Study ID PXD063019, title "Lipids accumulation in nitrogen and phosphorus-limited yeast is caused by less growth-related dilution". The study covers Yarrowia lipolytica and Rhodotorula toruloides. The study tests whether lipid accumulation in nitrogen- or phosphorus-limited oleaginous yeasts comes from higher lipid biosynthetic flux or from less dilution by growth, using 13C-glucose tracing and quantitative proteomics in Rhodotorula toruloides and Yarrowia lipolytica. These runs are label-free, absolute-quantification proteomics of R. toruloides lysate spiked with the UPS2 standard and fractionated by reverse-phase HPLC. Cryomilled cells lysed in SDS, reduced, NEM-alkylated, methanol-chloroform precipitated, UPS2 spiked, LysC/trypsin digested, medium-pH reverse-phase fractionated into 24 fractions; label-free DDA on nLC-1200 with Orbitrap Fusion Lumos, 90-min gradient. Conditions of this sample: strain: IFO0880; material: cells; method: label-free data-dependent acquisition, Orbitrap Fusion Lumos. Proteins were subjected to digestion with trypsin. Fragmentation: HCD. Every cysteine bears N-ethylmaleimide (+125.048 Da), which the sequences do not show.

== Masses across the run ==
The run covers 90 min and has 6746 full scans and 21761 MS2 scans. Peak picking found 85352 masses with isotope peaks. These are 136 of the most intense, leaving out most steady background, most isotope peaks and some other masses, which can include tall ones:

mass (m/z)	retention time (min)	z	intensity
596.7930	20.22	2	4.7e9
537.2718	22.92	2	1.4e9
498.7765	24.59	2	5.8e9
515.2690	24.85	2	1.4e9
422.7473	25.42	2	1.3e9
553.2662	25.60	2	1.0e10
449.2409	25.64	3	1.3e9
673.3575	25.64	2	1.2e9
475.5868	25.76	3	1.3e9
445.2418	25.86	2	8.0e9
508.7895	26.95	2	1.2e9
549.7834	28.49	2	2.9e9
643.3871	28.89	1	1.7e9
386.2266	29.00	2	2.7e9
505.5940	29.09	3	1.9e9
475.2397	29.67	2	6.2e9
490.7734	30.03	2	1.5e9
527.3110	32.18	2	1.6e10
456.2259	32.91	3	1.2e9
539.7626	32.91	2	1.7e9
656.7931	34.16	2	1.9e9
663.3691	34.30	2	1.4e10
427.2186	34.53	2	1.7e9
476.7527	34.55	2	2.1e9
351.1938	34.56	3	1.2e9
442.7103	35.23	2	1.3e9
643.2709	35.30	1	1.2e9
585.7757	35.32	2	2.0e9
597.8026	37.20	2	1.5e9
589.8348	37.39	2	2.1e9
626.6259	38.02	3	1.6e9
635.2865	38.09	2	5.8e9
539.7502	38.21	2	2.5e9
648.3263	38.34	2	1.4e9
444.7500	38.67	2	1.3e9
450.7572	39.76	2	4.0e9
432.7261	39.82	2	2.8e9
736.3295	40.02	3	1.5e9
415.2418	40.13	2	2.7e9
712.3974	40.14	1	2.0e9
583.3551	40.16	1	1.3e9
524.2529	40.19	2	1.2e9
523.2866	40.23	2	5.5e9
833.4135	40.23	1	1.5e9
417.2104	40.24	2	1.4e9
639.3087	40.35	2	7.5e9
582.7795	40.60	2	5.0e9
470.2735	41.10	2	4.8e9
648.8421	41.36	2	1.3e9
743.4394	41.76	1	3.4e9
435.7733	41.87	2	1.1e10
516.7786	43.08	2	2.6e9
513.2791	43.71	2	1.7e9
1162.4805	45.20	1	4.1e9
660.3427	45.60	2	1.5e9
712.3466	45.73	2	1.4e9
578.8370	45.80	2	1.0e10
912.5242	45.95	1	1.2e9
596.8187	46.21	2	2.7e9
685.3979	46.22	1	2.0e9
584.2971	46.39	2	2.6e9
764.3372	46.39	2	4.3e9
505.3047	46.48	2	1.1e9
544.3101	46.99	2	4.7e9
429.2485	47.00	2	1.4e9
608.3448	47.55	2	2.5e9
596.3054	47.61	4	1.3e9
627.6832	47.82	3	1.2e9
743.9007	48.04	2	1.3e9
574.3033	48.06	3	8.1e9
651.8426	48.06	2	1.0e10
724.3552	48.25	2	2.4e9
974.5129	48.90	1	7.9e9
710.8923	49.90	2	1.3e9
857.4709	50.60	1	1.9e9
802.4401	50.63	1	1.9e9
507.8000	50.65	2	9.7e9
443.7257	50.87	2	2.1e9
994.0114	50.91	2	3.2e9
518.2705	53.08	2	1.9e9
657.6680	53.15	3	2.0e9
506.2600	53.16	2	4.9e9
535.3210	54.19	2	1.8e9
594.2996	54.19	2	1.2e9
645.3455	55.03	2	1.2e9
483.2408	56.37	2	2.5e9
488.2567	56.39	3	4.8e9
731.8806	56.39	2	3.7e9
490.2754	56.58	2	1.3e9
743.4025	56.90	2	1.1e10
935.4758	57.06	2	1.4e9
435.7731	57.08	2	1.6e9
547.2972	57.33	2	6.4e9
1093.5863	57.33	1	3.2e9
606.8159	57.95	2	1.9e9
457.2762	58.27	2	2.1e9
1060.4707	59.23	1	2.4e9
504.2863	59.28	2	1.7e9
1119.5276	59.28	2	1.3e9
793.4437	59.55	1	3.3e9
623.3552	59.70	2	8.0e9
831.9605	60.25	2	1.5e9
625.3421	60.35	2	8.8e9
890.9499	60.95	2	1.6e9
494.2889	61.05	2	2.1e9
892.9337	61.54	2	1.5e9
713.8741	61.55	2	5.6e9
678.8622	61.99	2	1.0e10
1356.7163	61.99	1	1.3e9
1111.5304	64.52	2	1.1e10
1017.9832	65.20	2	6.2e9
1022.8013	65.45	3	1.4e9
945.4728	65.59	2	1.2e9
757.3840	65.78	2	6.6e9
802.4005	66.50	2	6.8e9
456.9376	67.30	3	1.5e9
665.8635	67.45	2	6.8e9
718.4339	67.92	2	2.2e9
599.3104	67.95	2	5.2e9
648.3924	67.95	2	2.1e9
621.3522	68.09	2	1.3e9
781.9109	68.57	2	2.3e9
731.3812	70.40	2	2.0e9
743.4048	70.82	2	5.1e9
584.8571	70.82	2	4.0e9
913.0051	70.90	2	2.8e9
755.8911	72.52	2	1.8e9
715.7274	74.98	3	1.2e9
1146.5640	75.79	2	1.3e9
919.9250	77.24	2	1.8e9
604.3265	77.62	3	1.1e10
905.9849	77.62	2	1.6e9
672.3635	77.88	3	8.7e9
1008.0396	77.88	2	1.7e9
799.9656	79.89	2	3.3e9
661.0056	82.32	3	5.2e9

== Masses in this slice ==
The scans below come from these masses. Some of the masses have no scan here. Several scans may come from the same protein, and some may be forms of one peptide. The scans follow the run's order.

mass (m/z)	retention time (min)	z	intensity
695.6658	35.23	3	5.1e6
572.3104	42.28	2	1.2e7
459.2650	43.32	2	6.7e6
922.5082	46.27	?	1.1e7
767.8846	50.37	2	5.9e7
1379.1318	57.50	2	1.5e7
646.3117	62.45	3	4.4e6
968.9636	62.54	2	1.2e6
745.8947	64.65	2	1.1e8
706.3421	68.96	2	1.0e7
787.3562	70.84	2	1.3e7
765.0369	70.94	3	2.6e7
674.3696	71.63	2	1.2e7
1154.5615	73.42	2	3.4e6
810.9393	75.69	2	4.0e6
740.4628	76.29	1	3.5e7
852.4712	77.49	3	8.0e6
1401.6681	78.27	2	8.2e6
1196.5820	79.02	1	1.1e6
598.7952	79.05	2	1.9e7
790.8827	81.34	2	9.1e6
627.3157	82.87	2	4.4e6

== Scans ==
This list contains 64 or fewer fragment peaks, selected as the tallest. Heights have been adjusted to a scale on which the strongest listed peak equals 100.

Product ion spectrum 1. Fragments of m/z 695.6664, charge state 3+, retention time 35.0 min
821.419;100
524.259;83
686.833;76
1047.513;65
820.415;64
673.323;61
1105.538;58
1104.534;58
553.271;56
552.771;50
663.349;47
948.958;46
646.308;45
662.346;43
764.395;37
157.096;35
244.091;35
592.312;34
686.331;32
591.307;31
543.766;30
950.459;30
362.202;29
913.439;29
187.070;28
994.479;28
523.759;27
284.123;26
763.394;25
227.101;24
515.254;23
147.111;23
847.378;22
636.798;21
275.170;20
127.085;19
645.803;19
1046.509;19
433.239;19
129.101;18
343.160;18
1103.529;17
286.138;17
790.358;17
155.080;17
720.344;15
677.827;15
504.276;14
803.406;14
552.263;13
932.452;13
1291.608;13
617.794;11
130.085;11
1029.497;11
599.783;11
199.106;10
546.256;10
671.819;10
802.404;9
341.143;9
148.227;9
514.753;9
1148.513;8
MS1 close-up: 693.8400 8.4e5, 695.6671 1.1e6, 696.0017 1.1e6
Ranked matches:
1. STATERPPPGPFGPSDEQSK (near certain)
Matched peaks: y1-H2O (129.101), y1-NH3 (130.085), y1 (147.111), b4-H2O (343.160), y3 (362.202), y10++ (546.256), b6 (646.308), y13++ (671.819), y14++ (720.344), y7 (790.358), y8 (847.378), y17++ (913.439), y18++ (948.958), b10 (994.479), y11 (1148.513)

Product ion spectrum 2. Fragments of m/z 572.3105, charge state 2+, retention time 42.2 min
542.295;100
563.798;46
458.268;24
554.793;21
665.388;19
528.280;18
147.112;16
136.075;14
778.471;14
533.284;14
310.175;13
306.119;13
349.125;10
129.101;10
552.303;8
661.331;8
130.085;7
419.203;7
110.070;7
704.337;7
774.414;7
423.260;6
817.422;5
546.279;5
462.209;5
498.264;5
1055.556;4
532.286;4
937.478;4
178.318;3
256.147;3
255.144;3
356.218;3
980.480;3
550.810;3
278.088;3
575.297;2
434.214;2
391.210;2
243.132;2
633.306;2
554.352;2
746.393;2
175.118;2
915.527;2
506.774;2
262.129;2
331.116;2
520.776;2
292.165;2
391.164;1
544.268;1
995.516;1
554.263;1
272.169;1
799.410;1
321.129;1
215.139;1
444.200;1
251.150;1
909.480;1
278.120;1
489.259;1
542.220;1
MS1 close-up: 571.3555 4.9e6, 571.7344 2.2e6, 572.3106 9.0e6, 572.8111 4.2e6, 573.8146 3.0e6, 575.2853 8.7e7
Ranked matches: none found

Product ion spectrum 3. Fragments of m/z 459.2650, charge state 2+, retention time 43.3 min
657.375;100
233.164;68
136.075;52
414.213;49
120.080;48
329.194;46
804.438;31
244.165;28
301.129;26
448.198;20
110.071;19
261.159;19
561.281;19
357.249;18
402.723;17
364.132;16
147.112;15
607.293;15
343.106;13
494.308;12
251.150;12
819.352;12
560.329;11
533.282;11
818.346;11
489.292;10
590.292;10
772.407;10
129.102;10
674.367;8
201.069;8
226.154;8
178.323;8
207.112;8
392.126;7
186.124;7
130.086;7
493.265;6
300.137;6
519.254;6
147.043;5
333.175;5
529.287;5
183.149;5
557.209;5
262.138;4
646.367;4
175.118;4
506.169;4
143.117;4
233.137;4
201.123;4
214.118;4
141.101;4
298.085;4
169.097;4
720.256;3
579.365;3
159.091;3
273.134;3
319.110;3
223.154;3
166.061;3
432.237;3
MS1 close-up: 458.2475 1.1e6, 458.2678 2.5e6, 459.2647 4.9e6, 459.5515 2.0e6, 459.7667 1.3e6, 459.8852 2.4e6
Ranked matches:
1. LFYHLPK (near certain)
Matched peaks: Imm-H (110.071), Imm-F (120.080), y1-H2O (129.102), y1-NH3 (130.086), Imm-Y (136.075), y1 (147.112), int(HL-CO) (223.154), y2-H2O (226.154), a2 (233.164), y2 (244.165), int(HL) (251.150), b2 (261.159), int(YH-CO) (273.134), int(YH) (301.129), y5++ (329.194), y3 (357.249), y6++ (402.723), int(YHL) (414.213), int(FYH) (448.198), y4 (494.308), b4 (561.281), a5 (646.367), y5 (657.375), b5 (674.367), y6 (804.438)

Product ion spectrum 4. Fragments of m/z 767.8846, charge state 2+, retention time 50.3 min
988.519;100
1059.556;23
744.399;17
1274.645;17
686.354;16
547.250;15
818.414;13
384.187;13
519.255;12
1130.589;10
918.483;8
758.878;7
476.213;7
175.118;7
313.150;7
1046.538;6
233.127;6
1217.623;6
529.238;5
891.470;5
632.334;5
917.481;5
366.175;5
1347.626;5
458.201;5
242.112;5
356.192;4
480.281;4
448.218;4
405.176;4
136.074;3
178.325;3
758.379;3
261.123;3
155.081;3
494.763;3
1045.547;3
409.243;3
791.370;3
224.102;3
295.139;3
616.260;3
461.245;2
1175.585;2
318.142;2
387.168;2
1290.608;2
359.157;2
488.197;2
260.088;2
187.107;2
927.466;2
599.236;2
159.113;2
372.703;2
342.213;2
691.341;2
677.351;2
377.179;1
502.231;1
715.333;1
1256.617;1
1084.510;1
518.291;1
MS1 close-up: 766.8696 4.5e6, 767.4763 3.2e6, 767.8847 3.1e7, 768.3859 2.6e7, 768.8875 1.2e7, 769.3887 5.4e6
Ranked matches:
1. YPGSAAPFPSVQGTR (near certain)
Matched peaks: Imm-Y (136.074), int(PG) (155.081), int(SV-CO) (159.113), y1 (175.118), int(SV) (187.107), int(PGS-H2O) (224.102), a2 (233.127), int(PGS) (242.112), b2 (261.123), int(PGSA) (313.150), b3 (318.142), y7++ (372.703), a4 (377.179), int(PGSAA) (384.187), b4-H2O (387.168), b4 (405.176), a5 (448.218), b5-H2O (458.201), y4 (461.245), b5 (476.213), y9++ (494.763), a6 (519.255), b6-H2O (529.238), b6 (547.250), y14-H2O++ (677.351), y14++ (686.354), y7 (744.399), p-H2O++ (758.878), b8 (791.370), y8 (891.470), y9 (988.519), y10 (1059.556), y11 (1130.589), y12 (1217.623), y13 (1274.645)

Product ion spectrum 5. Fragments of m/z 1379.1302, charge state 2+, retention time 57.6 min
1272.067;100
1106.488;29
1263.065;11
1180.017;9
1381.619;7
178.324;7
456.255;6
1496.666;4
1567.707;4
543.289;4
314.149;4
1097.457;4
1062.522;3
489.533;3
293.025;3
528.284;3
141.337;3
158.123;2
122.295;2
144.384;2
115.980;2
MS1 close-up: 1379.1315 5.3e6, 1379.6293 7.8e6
Ranked matches:
1. TIPSFPSSGSASAADGSNASSSFTSPSPR (very likely)
Matched peaks: y4 (456.255), b5-H2O (528.284), y5 (543.289), y24++ (1106.488), y25++ (1180.017), y27-H2O++ (1263.065), y27++ (1272.067), y14 (1381.619), y15 (1496.666), y16 (1567.707)

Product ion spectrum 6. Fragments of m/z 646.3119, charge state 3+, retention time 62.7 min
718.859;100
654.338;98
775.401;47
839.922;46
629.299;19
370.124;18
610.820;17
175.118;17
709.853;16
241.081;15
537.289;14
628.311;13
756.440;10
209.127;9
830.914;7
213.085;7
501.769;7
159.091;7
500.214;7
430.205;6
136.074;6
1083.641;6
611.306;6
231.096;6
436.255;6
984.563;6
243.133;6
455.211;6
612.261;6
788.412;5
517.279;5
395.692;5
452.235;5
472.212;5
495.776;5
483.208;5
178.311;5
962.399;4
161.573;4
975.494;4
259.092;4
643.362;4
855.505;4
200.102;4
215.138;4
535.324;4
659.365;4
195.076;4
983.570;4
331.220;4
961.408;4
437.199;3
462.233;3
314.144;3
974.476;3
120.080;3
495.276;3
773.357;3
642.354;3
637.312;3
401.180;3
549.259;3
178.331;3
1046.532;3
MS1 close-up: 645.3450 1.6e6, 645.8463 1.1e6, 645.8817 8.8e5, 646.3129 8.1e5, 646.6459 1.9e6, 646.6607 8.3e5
Ranked matches:
1. EEELESFAVLGTDGERR (near certain)
Matched peaks: Imm-F (120.080), y1 (175.118), int(EL-CO) (215.138), a2 (231.096), b2-H2O (241.081), int(EL) (243.133), b2 (259.092), y2 (331.220), b3-H2O (370.124), y7++ (395.692), y8++ (452.235), b4-H2O (483.208), y9++ (501.769), y4 (517.279), y10++ (537.289), y11++ (610.820), y12++ (654.338), y13-H2O++ (709.853), y13++ (718.859), y7-NH3 (773.357), y14++ (775.401), y15-H2O++ (830.914), y15++ (839.922)

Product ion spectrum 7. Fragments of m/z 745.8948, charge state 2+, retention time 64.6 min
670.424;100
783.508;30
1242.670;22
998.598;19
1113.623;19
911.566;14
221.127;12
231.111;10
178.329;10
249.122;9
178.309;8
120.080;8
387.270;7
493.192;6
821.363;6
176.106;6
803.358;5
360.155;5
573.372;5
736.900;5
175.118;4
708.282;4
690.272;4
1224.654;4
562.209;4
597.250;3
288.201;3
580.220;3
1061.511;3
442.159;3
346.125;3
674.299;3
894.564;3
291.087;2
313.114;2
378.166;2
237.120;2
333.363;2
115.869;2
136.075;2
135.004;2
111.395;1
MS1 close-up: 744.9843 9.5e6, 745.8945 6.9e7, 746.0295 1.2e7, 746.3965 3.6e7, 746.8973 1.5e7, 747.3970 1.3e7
Ranked matches:
1. FTEDSQLPSVVLR (near certain)
Matched peaks: Imm-F (120.080), y1 (175.118), a2 (221.127), b2-H2O (231.111), b2 (249.122), y2 (288.201), int(TED) (346.125), b3-H2O (360.155), b3 (378.166), y3 (387.270), b4 (493.192), b5-H2O (562.209), y5 (573.372), b5 (580.220), y6 (670.424), b6-H2O (690.272), b6 (708.282), y7 (783.508), b7-H2O (803.358), b7 (821.363), y8 (911.566), y9 (998.598), y10 (1113.623), y11-H2O (1224.654), y11 (1242.670)

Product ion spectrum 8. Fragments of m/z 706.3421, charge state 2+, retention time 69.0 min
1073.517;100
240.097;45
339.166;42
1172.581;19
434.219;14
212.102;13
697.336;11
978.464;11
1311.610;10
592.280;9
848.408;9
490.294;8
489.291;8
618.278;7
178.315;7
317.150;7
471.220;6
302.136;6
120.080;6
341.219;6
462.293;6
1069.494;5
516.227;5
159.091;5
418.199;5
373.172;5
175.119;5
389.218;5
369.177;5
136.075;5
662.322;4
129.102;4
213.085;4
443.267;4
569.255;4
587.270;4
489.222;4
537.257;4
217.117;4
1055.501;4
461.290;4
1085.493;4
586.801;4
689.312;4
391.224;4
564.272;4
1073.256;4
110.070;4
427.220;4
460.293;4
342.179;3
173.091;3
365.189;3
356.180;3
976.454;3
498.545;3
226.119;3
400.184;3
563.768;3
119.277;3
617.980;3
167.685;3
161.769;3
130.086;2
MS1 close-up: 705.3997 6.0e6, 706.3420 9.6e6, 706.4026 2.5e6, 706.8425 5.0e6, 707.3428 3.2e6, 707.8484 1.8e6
Ranked matches:
1. [-17.0265]-QNIPQMIQWDR (very likely)
Matched peaks: Imm-W (159.091), y1 (175.119), b3 (339.166), y8++ (537.257), b5 (564.272), p-H2O++ (697.336), y6 (848.408), y7 (976.454), y8-H2O (1055.501), y8 (1073.517)

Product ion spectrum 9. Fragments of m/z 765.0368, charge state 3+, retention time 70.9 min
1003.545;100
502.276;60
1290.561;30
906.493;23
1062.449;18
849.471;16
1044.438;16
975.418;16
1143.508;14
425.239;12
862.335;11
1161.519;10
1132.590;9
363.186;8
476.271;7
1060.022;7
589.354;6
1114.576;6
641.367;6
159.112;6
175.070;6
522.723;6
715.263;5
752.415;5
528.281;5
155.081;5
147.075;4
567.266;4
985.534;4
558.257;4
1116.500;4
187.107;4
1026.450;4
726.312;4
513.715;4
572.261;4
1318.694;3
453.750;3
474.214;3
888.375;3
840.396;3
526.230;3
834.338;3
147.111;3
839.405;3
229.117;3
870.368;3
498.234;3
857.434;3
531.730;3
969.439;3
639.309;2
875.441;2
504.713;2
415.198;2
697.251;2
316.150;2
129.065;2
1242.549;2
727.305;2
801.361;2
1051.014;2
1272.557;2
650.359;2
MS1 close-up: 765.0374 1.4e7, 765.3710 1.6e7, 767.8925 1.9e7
Ranked matches:
1. SSSDNSHFLSVEPGPYLLSEK (near certain)
Matched peaks: a2 (147.075), y1 (147.111), int(PG) (155.081), int(SV-CO) (159.112), b2 (175.070), int(SV) (187.107), int(VE) (229.117), int(SVE) (316.150), y3 (363.186), int(PGPY) (415.198), y7++ (425.239), y8++ (453.750), y4 (476.271), y9++ (502.276), b10-H2O++ (522.723), int(PGPYL) (528.281), b10++ (531.730), b11-H2O++ (572.261), y5 (589.354), int(PGPYLL) (641.367), b7-H2O (697.251), b7 (715.263), y6 (752.415), a8 (834.338), y7 (849.471), b8 (862.335), y8 (906.493), b9 (975.418), y9-H2O (985.534), y9 (1003.545), b10-H2O (1044.438), y19-H2O++ (1051.014), y19++ (1060.022), b10 (1062.449), y10-H2O (1114.576), y10 (1132.590), b11-H2O (1143.508), b11 (1161.519), b12-H2O (1272.557), b12 (1290.561), y12 (1318.694)

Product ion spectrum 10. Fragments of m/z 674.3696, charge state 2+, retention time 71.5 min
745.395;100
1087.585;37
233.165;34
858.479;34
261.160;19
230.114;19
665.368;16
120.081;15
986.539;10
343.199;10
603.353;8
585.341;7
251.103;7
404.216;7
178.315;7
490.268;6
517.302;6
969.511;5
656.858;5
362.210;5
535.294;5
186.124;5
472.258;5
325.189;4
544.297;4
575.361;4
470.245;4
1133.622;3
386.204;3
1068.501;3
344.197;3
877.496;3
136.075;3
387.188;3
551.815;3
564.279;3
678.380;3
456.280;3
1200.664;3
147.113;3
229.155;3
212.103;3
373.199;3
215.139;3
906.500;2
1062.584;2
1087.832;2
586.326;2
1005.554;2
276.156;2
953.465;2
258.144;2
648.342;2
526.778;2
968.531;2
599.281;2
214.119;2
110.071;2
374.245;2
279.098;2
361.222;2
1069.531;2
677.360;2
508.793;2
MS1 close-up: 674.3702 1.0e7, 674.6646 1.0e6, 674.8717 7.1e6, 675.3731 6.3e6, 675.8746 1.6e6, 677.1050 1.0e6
Ranked matches:
1. FLTQLPMIQEK (near certain)
Matched peaks: Imm-F (120.081), y1 (147.113), int(TQ-H2O) (212.103), int(LT) (215.139), int(TQ) (230.114), a2 (233.165), y2-H2O (258.144), b2 (261.160), y2 (276.156), int(LTQ-H2O) (325.189), int(LTQ) (343.199), b3-H2O (344.197), b3 (362.210), y6++ (373.199), y3-H2O (386.204), y3-NH3 (387.188), y3 (404.216), int(QLPM) (470.245), b4-H2O (472.258), b4 (490.268), y4 (517.302), y9-H2O++ (535.294), y9++ (544.297), a5 (575.361), b5-H2O (585.341), b5-NH3 (586.326), b5 (603.353), y5 (648.342), p-H2O++ (665.368), y6 (745.395), y7 (858.479), y8-H2O (968.531), y8-NH3 (969.511), y8 (986.539), y9 (1087.585), y10 (1200.664)

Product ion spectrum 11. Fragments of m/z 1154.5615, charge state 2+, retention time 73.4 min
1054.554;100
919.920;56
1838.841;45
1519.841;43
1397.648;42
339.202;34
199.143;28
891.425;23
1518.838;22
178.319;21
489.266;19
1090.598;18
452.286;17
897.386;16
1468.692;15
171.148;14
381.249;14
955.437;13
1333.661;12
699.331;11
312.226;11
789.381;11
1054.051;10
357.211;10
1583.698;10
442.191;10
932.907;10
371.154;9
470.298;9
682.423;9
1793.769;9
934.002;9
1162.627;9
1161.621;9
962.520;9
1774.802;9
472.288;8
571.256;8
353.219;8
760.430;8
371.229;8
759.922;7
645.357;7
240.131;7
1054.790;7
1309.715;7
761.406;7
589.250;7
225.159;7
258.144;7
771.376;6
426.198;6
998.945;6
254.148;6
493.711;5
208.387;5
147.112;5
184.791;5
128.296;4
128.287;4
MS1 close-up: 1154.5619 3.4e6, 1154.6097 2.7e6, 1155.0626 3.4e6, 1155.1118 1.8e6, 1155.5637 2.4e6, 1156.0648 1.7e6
Ranked matches: unassigned

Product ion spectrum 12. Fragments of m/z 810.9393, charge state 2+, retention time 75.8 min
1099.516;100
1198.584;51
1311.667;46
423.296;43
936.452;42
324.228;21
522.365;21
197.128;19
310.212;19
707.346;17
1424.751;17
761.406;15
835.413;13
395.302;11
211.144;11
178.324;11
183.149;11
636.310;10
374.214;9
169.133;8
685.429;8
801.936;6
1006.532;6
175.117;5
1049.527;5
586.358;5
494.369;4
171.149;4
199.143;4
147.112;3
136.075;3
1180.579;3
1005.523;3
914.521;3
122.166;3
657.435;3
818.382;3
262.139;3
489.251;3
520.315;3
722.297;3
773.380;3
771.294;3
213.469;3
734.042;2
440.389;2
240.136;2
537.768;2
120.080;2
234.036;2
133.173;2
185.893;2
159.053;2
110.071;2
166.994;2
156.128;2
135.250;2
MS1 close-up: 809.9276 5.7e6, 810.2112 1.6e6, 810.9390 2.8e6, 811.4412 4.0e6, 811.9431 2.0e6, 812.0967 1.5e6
Ranked matches:
1. VPILVYTQAFDQAR (near certain)
Matched peaks: Imm-F (120.080), Imm-Y (136.075), a2 (169.133), y1 (175.117), int(PI-CO) (183.149), b2 (197.128), int(PI) (211.144), b3 (310.212), int(PIL) (324.228), y3 (374.214), a4 (395.302), b4 (423.296), a5 (494.369), b5 (522.365), int(PILVY) (586.358), y5 (636.310), a6 (657.435), b6 (685.429), y6 (707.346), y13++ (761.406), p-H2O++ (801.936), y7-NH3 (818.382), y7 (835.413), y8 (936.452), y9 (1099.516), y10-H2O (1180.579), y10 (1198.584), y11 (1311.667), y12 (1424.751)

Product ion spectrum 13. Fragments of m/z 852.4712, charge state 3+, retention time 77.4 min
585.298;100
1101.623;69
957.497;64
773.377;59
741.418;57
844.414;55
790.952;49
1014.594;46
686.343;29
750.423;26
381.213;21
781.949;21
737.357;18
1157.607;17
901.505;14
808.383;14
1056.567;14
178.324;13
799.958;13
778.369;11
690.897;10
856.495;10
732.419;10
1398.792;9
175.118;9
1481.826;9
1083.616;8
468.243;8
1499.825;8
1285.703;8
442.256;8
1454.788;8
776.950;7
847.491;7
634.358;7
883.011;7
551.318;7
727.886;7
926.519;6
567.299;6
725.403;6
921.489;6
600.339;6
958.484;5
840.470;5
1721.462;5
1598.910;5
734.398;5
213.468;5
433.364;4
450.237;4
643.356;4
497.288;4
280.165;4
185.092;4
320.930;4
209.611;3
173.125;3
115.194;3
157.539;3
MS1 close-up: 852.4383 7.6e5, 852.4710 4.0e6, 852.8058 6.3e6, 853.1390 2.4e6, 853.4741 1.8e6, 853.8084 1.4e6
Ranked matches:
1. RTLTQSLTLSPSLTVLASTPPTDR (near certain)
Matched peaks: y1 (175.118), int(SP) (185.092), b8-H2O++ (442.256), b10++ (551.318), y5 (585.298), b5 (600.339), b12-H2O++ (634.358), b12++ (643.356), y6 (686.343), b13-H2O++ (690.897), y14++ (727.886), b14-H2O++ (741.418), b14++ (750.423), y7 (773.377), b15-H2O++ (790.952), b15++ (799.958), y8 (844.414), b16-H2O++ (847.491), b16++ (856.495), b17-H2O++ (883.011), b8 (901.505), b18-H2O++ (926.519), y9 (957.497), b9 (1014.594), y10 (1056.567), b10-H2O (1083.616), b10 (1101.623), y11 (1157.607), b12 (1285.703), b13 (1398.792), y14 (1454.788), b14-H2O (1481.826), b14 (1499.825), b15 (1598.910)

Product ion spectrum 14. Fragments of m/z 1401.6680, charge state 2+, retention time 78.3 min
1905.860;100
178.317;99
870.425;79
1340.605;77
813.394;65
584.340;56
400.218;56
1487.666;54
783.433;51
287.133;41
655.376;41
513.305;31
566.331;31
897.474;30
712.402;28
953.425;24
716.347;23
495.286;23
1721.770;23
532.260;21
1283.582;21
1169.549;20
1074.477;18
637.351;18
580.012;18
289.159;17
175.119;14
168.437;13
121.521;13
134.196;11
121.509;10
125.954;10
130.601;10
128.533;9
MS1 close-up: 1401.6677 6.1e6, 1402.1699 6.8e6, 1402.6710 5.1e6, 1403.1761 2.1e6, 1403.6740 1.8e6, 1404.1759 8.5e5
Ranked matches:
1. SAQLLAAGANPSSFFGGGGGGQGPPSGWNR (near certain)
Matched peaks: y1 (175.119), b3 (287.133), y2 (289.159), b4 (400.218), b5-H2O (495.286), b5 (513.305), y4 (532.260), b6-H2O (566.331), b6 (584.340), b7 (655.376), b8 (712.402), y6 (716.347), b9 (783.433), y7 (813.394), y8 (870.425), b10 (897.474), y20++ (953.425), y23++ (1074.477), y12 (1169.549), y14 (1283.582), y15 (1340.605), y16 (1487.666), y18 (1721.770), y20 (1905.860)

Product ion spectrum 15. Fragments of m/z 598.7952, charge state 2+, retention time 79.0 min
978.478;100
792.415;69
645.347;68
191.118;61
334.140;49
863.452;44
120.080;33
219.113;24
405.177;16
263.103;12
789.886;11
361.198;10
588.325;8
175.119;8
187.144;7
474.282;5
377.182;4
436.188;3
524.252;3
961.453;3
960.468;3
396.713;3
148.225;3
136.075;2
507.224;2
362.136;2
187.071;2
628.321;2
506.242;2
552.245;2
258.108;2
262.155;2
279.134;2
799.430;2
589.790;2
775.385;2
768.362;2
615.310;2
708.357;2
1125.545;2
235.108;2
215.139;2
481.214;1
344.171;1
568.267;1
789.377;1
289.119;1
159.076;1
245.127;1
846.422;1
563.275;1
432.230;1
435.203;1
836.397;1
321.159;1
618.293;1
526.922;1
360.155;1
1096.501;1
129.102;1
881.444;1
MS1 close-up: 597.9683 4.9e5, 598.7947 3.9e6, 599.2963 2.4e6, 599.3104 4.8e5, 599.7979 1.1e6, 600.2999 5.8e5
Ranked matches:
1. AFDAFGNLWR (near certain)
Matched peaks: Imm-F (120.080), int(DA-CO) (159.076), y1 (175.119), int(DA) (187.071), a2 (191.118), b2 (219.113), int(FD-CO) (235.108), int(FD) (263.103), b3 (334.140), y2-NH3 (344.171), y2 (361.198), a4 (377.182), y6++ (396.713), b4 (405.177), y7++ (432.230), y3 (474.282), a5 (524.252), b5 (552.245), y9++ (563.275), y4 (588.325), p-H2O++ (589.790), y5-NH3 (628.321), y5 (645.347), y6-NH3 (775.385), y6 (792.415), b8 (836.397), y7-NH3 (846.422), y7 (863.452), y8-H2O (960.468), y8-NH3 (961.453), y8 (978.478), y9 (1125.545)

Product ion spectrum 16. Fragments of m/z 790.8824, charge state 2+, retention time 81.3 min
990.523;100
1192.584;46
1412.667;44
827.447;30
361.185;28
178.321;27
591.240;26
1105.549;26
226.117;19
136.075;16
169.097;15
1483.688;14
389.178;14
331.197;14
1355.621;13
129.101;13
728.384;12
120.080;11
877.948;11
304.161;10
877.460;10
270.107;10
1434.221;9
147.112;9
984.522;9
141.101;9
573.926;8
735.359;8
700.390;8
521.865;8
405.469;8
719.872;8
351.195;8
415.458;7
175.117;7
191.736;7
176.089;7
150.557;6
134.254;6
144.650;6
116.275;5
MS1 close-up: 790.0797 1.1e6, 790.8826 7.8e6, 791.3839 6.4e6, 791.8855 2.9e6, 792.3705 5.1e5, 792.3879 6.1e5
Ranked matches:
1. PAGYSDPFSLLEER (near certain)
Matched peaks: Imm-F (120.080), Imm-Y (136.075), a2 (141.101), b2 (169.097), y1 (175.117), b3 (226.117), y2 (304.161), a4 (361.185), b4 (389.178), b6 (591.240), y6-H2O (728.384), y8 (990.523), y9 (1105.549), y10 (1192.584), y11 (1355.621), y12 (1412.667), y13 (1483.688)

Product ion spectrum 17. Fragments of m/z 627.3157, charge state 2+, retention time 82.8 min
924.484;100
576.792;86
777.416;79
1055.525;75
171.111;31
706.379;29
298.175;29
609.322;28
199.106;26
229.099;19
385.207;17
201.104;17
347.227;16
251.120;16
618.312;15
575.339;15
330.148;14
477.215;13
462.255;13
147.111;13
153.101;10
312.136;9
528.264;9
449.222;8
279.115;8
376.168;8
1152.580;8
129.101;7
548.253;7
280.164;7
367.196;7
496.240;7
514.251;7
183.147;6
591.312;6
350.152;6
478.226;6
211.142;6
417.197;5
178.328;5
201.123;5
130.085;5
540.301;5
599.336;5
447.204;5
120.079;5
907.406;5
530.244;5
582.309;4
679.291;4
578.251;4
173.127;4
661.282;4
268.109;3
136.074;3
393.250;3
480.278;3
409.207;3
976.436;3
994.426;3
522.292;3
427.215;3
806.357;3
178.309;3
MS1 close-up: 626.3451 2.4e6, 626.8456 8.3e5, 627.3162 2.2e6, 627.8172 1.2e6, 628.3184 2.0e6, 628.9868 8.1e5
Ranked matches:
1. TPMFAMLDSLK (near certain)
Matched peaks: Imm-F (120.079), y1-H2O (129.101), y1-NH3 (130.085), y1 (147.111), a2 (171.111), int(SL-CO) (173.127), b2 (199.106), int(PM-CO) (201.104), int(SL) (201.123), int(PM) (229.099), int(MF-CO) (251.120), int(MF) (279.115), b3-H2O (312.136), b3 (330.148), y3 (347.227), int(MFA) (350.152), int(PMF) (376.168), int(PMFA) (447.204), a4 (449.222), y4 (462.255), b4 (477.215), y9++ (528.264), b5-H2O (530.244), b5 (548.253), y5 (575.339), y10++ (576.792), p-H2O++ (618.312), b6-H2O (661.282), b6 (679.291), y6 (706.379), y7 (777.416), b8 (907.406), y8 (924.484), b9 (994.426), y9 (1055.525), y10 (1152.580)

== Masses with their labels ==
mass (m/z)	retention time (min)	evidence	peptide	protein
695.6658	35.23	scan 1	STATERPPPGPFGPSDEQSK	FGENESH: predicted gene_3.505 protein (A0A0K3CBC2)
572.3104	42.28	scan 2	unknown	-
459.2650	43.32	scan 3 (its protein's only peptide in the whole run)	LFYHLPK	Peroxisomal ABC transporter (A0A511KME8) (rests on one peptide)
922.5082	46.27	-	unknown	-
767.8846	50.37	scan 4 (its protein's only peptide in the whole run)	YPGSAAPFPSVQGTR	BY PROTMAP: gi|472586976|gb|EMS24475.1| GTPase inhibitor [Rhodosporidium toruloides NP11] gi|647394840|emb|CDR36074.1| RHTO0S01e13674g1_1 [Rhodosporidium toruloides] (A0A0K3CDP6) (rests on one peptide)
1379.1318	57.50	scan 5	TIPSFPSSGSASAADGSNASSSFTSPSPR	R3H domain-containing protein (A0A2T0ACB9)
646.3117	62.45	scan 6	EEELESFAVLGTDGERR	acylaminoacyl-peptidase (A0A0K3CPB2)
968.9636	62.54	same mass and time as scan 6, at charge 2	EEELESFAVLGTDGERR	acylaminoacyl-peptidase (A0A0K3CPB2)
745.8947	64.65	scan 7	FTEDSQLPSVVLR	Dopey, N-terminal-domain containing protein (A0A0K3C9K5)
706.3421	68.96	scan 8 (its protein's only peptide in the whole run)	[-17.0265]-QNIPQMIQWDR	Uncharacterized protein (A0A1H6PJP7) (rests on one peptide)
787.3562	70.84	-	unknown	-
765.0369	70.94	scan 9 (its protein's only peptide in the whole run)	SSSDNSHFLSVEPGPYLLSEK	RHTO0S23e00804g1_1 (A0A061BQ01) (rests on one peptide)
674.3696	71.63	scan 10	FLTQLPMIQEK	Dopey, N-terminal-domain containing protein (A0A0K3C9K5)
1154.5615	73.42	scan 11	unknown	-
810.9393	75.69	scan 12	VPILVYTQAFDQAR	Dopey, N-terminal-domain containing protein (A0A0K3C9K5)
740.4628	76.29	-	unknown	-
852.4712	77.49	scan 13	RTLTQSLTLSPSLTVLASTPPTDR	acylaminoacyl-peptidase (A0A0K3CPB2)
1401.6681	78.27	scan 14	SAQLLAAGANPSSFFGGGGGGQGPPSGWNR	R3H domain-containing protein (A0A2T0ACB9)
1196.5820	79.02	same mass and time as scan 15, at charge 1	AFDAFGNLWR	Dopey, N-terminal-domain containing protein (A0A0K3C9K5)
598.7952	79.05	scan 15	AFDAFGNLWR	Dopey, N-terminal-domain containing protein (A0A0K3C9K5)
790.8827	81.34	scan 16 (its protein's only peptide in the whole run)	PAGYSDPFSLLEER	C3H1-type domain-containing protein (A0A0K3C6U3) (rests on one peptide)
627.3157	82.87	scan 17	TPMFAMLDSLK	Dopey, N-terminal-domain containing protein (A0A0K3C9K5)

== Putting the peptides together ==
- Scans 5 and 14: 2 peptides of R3H domain-containing protein (AAT19DRAFT_13681, A0A2T0ACB9). These scans cover residues 326-355 and 727-755 of its 813 residues.
- Scans 6 and 13: 2 peptides of acylaminoacyl-peptidase (FGENESH: predicted gene_14.224, A0A0K3CPB2). These scans cover residues 109-132 and 504-520 of its 839 residues.
- Scans 7, 10, 12, 15 and 17: 5 peptides of Dopey, N-terminal-domain containing protein (FGENESH: predicted gene_2.245, A0A0K3C9K5). These scans cover residues 792-825, 876-889 and 1653-1663 of its 1877 residues.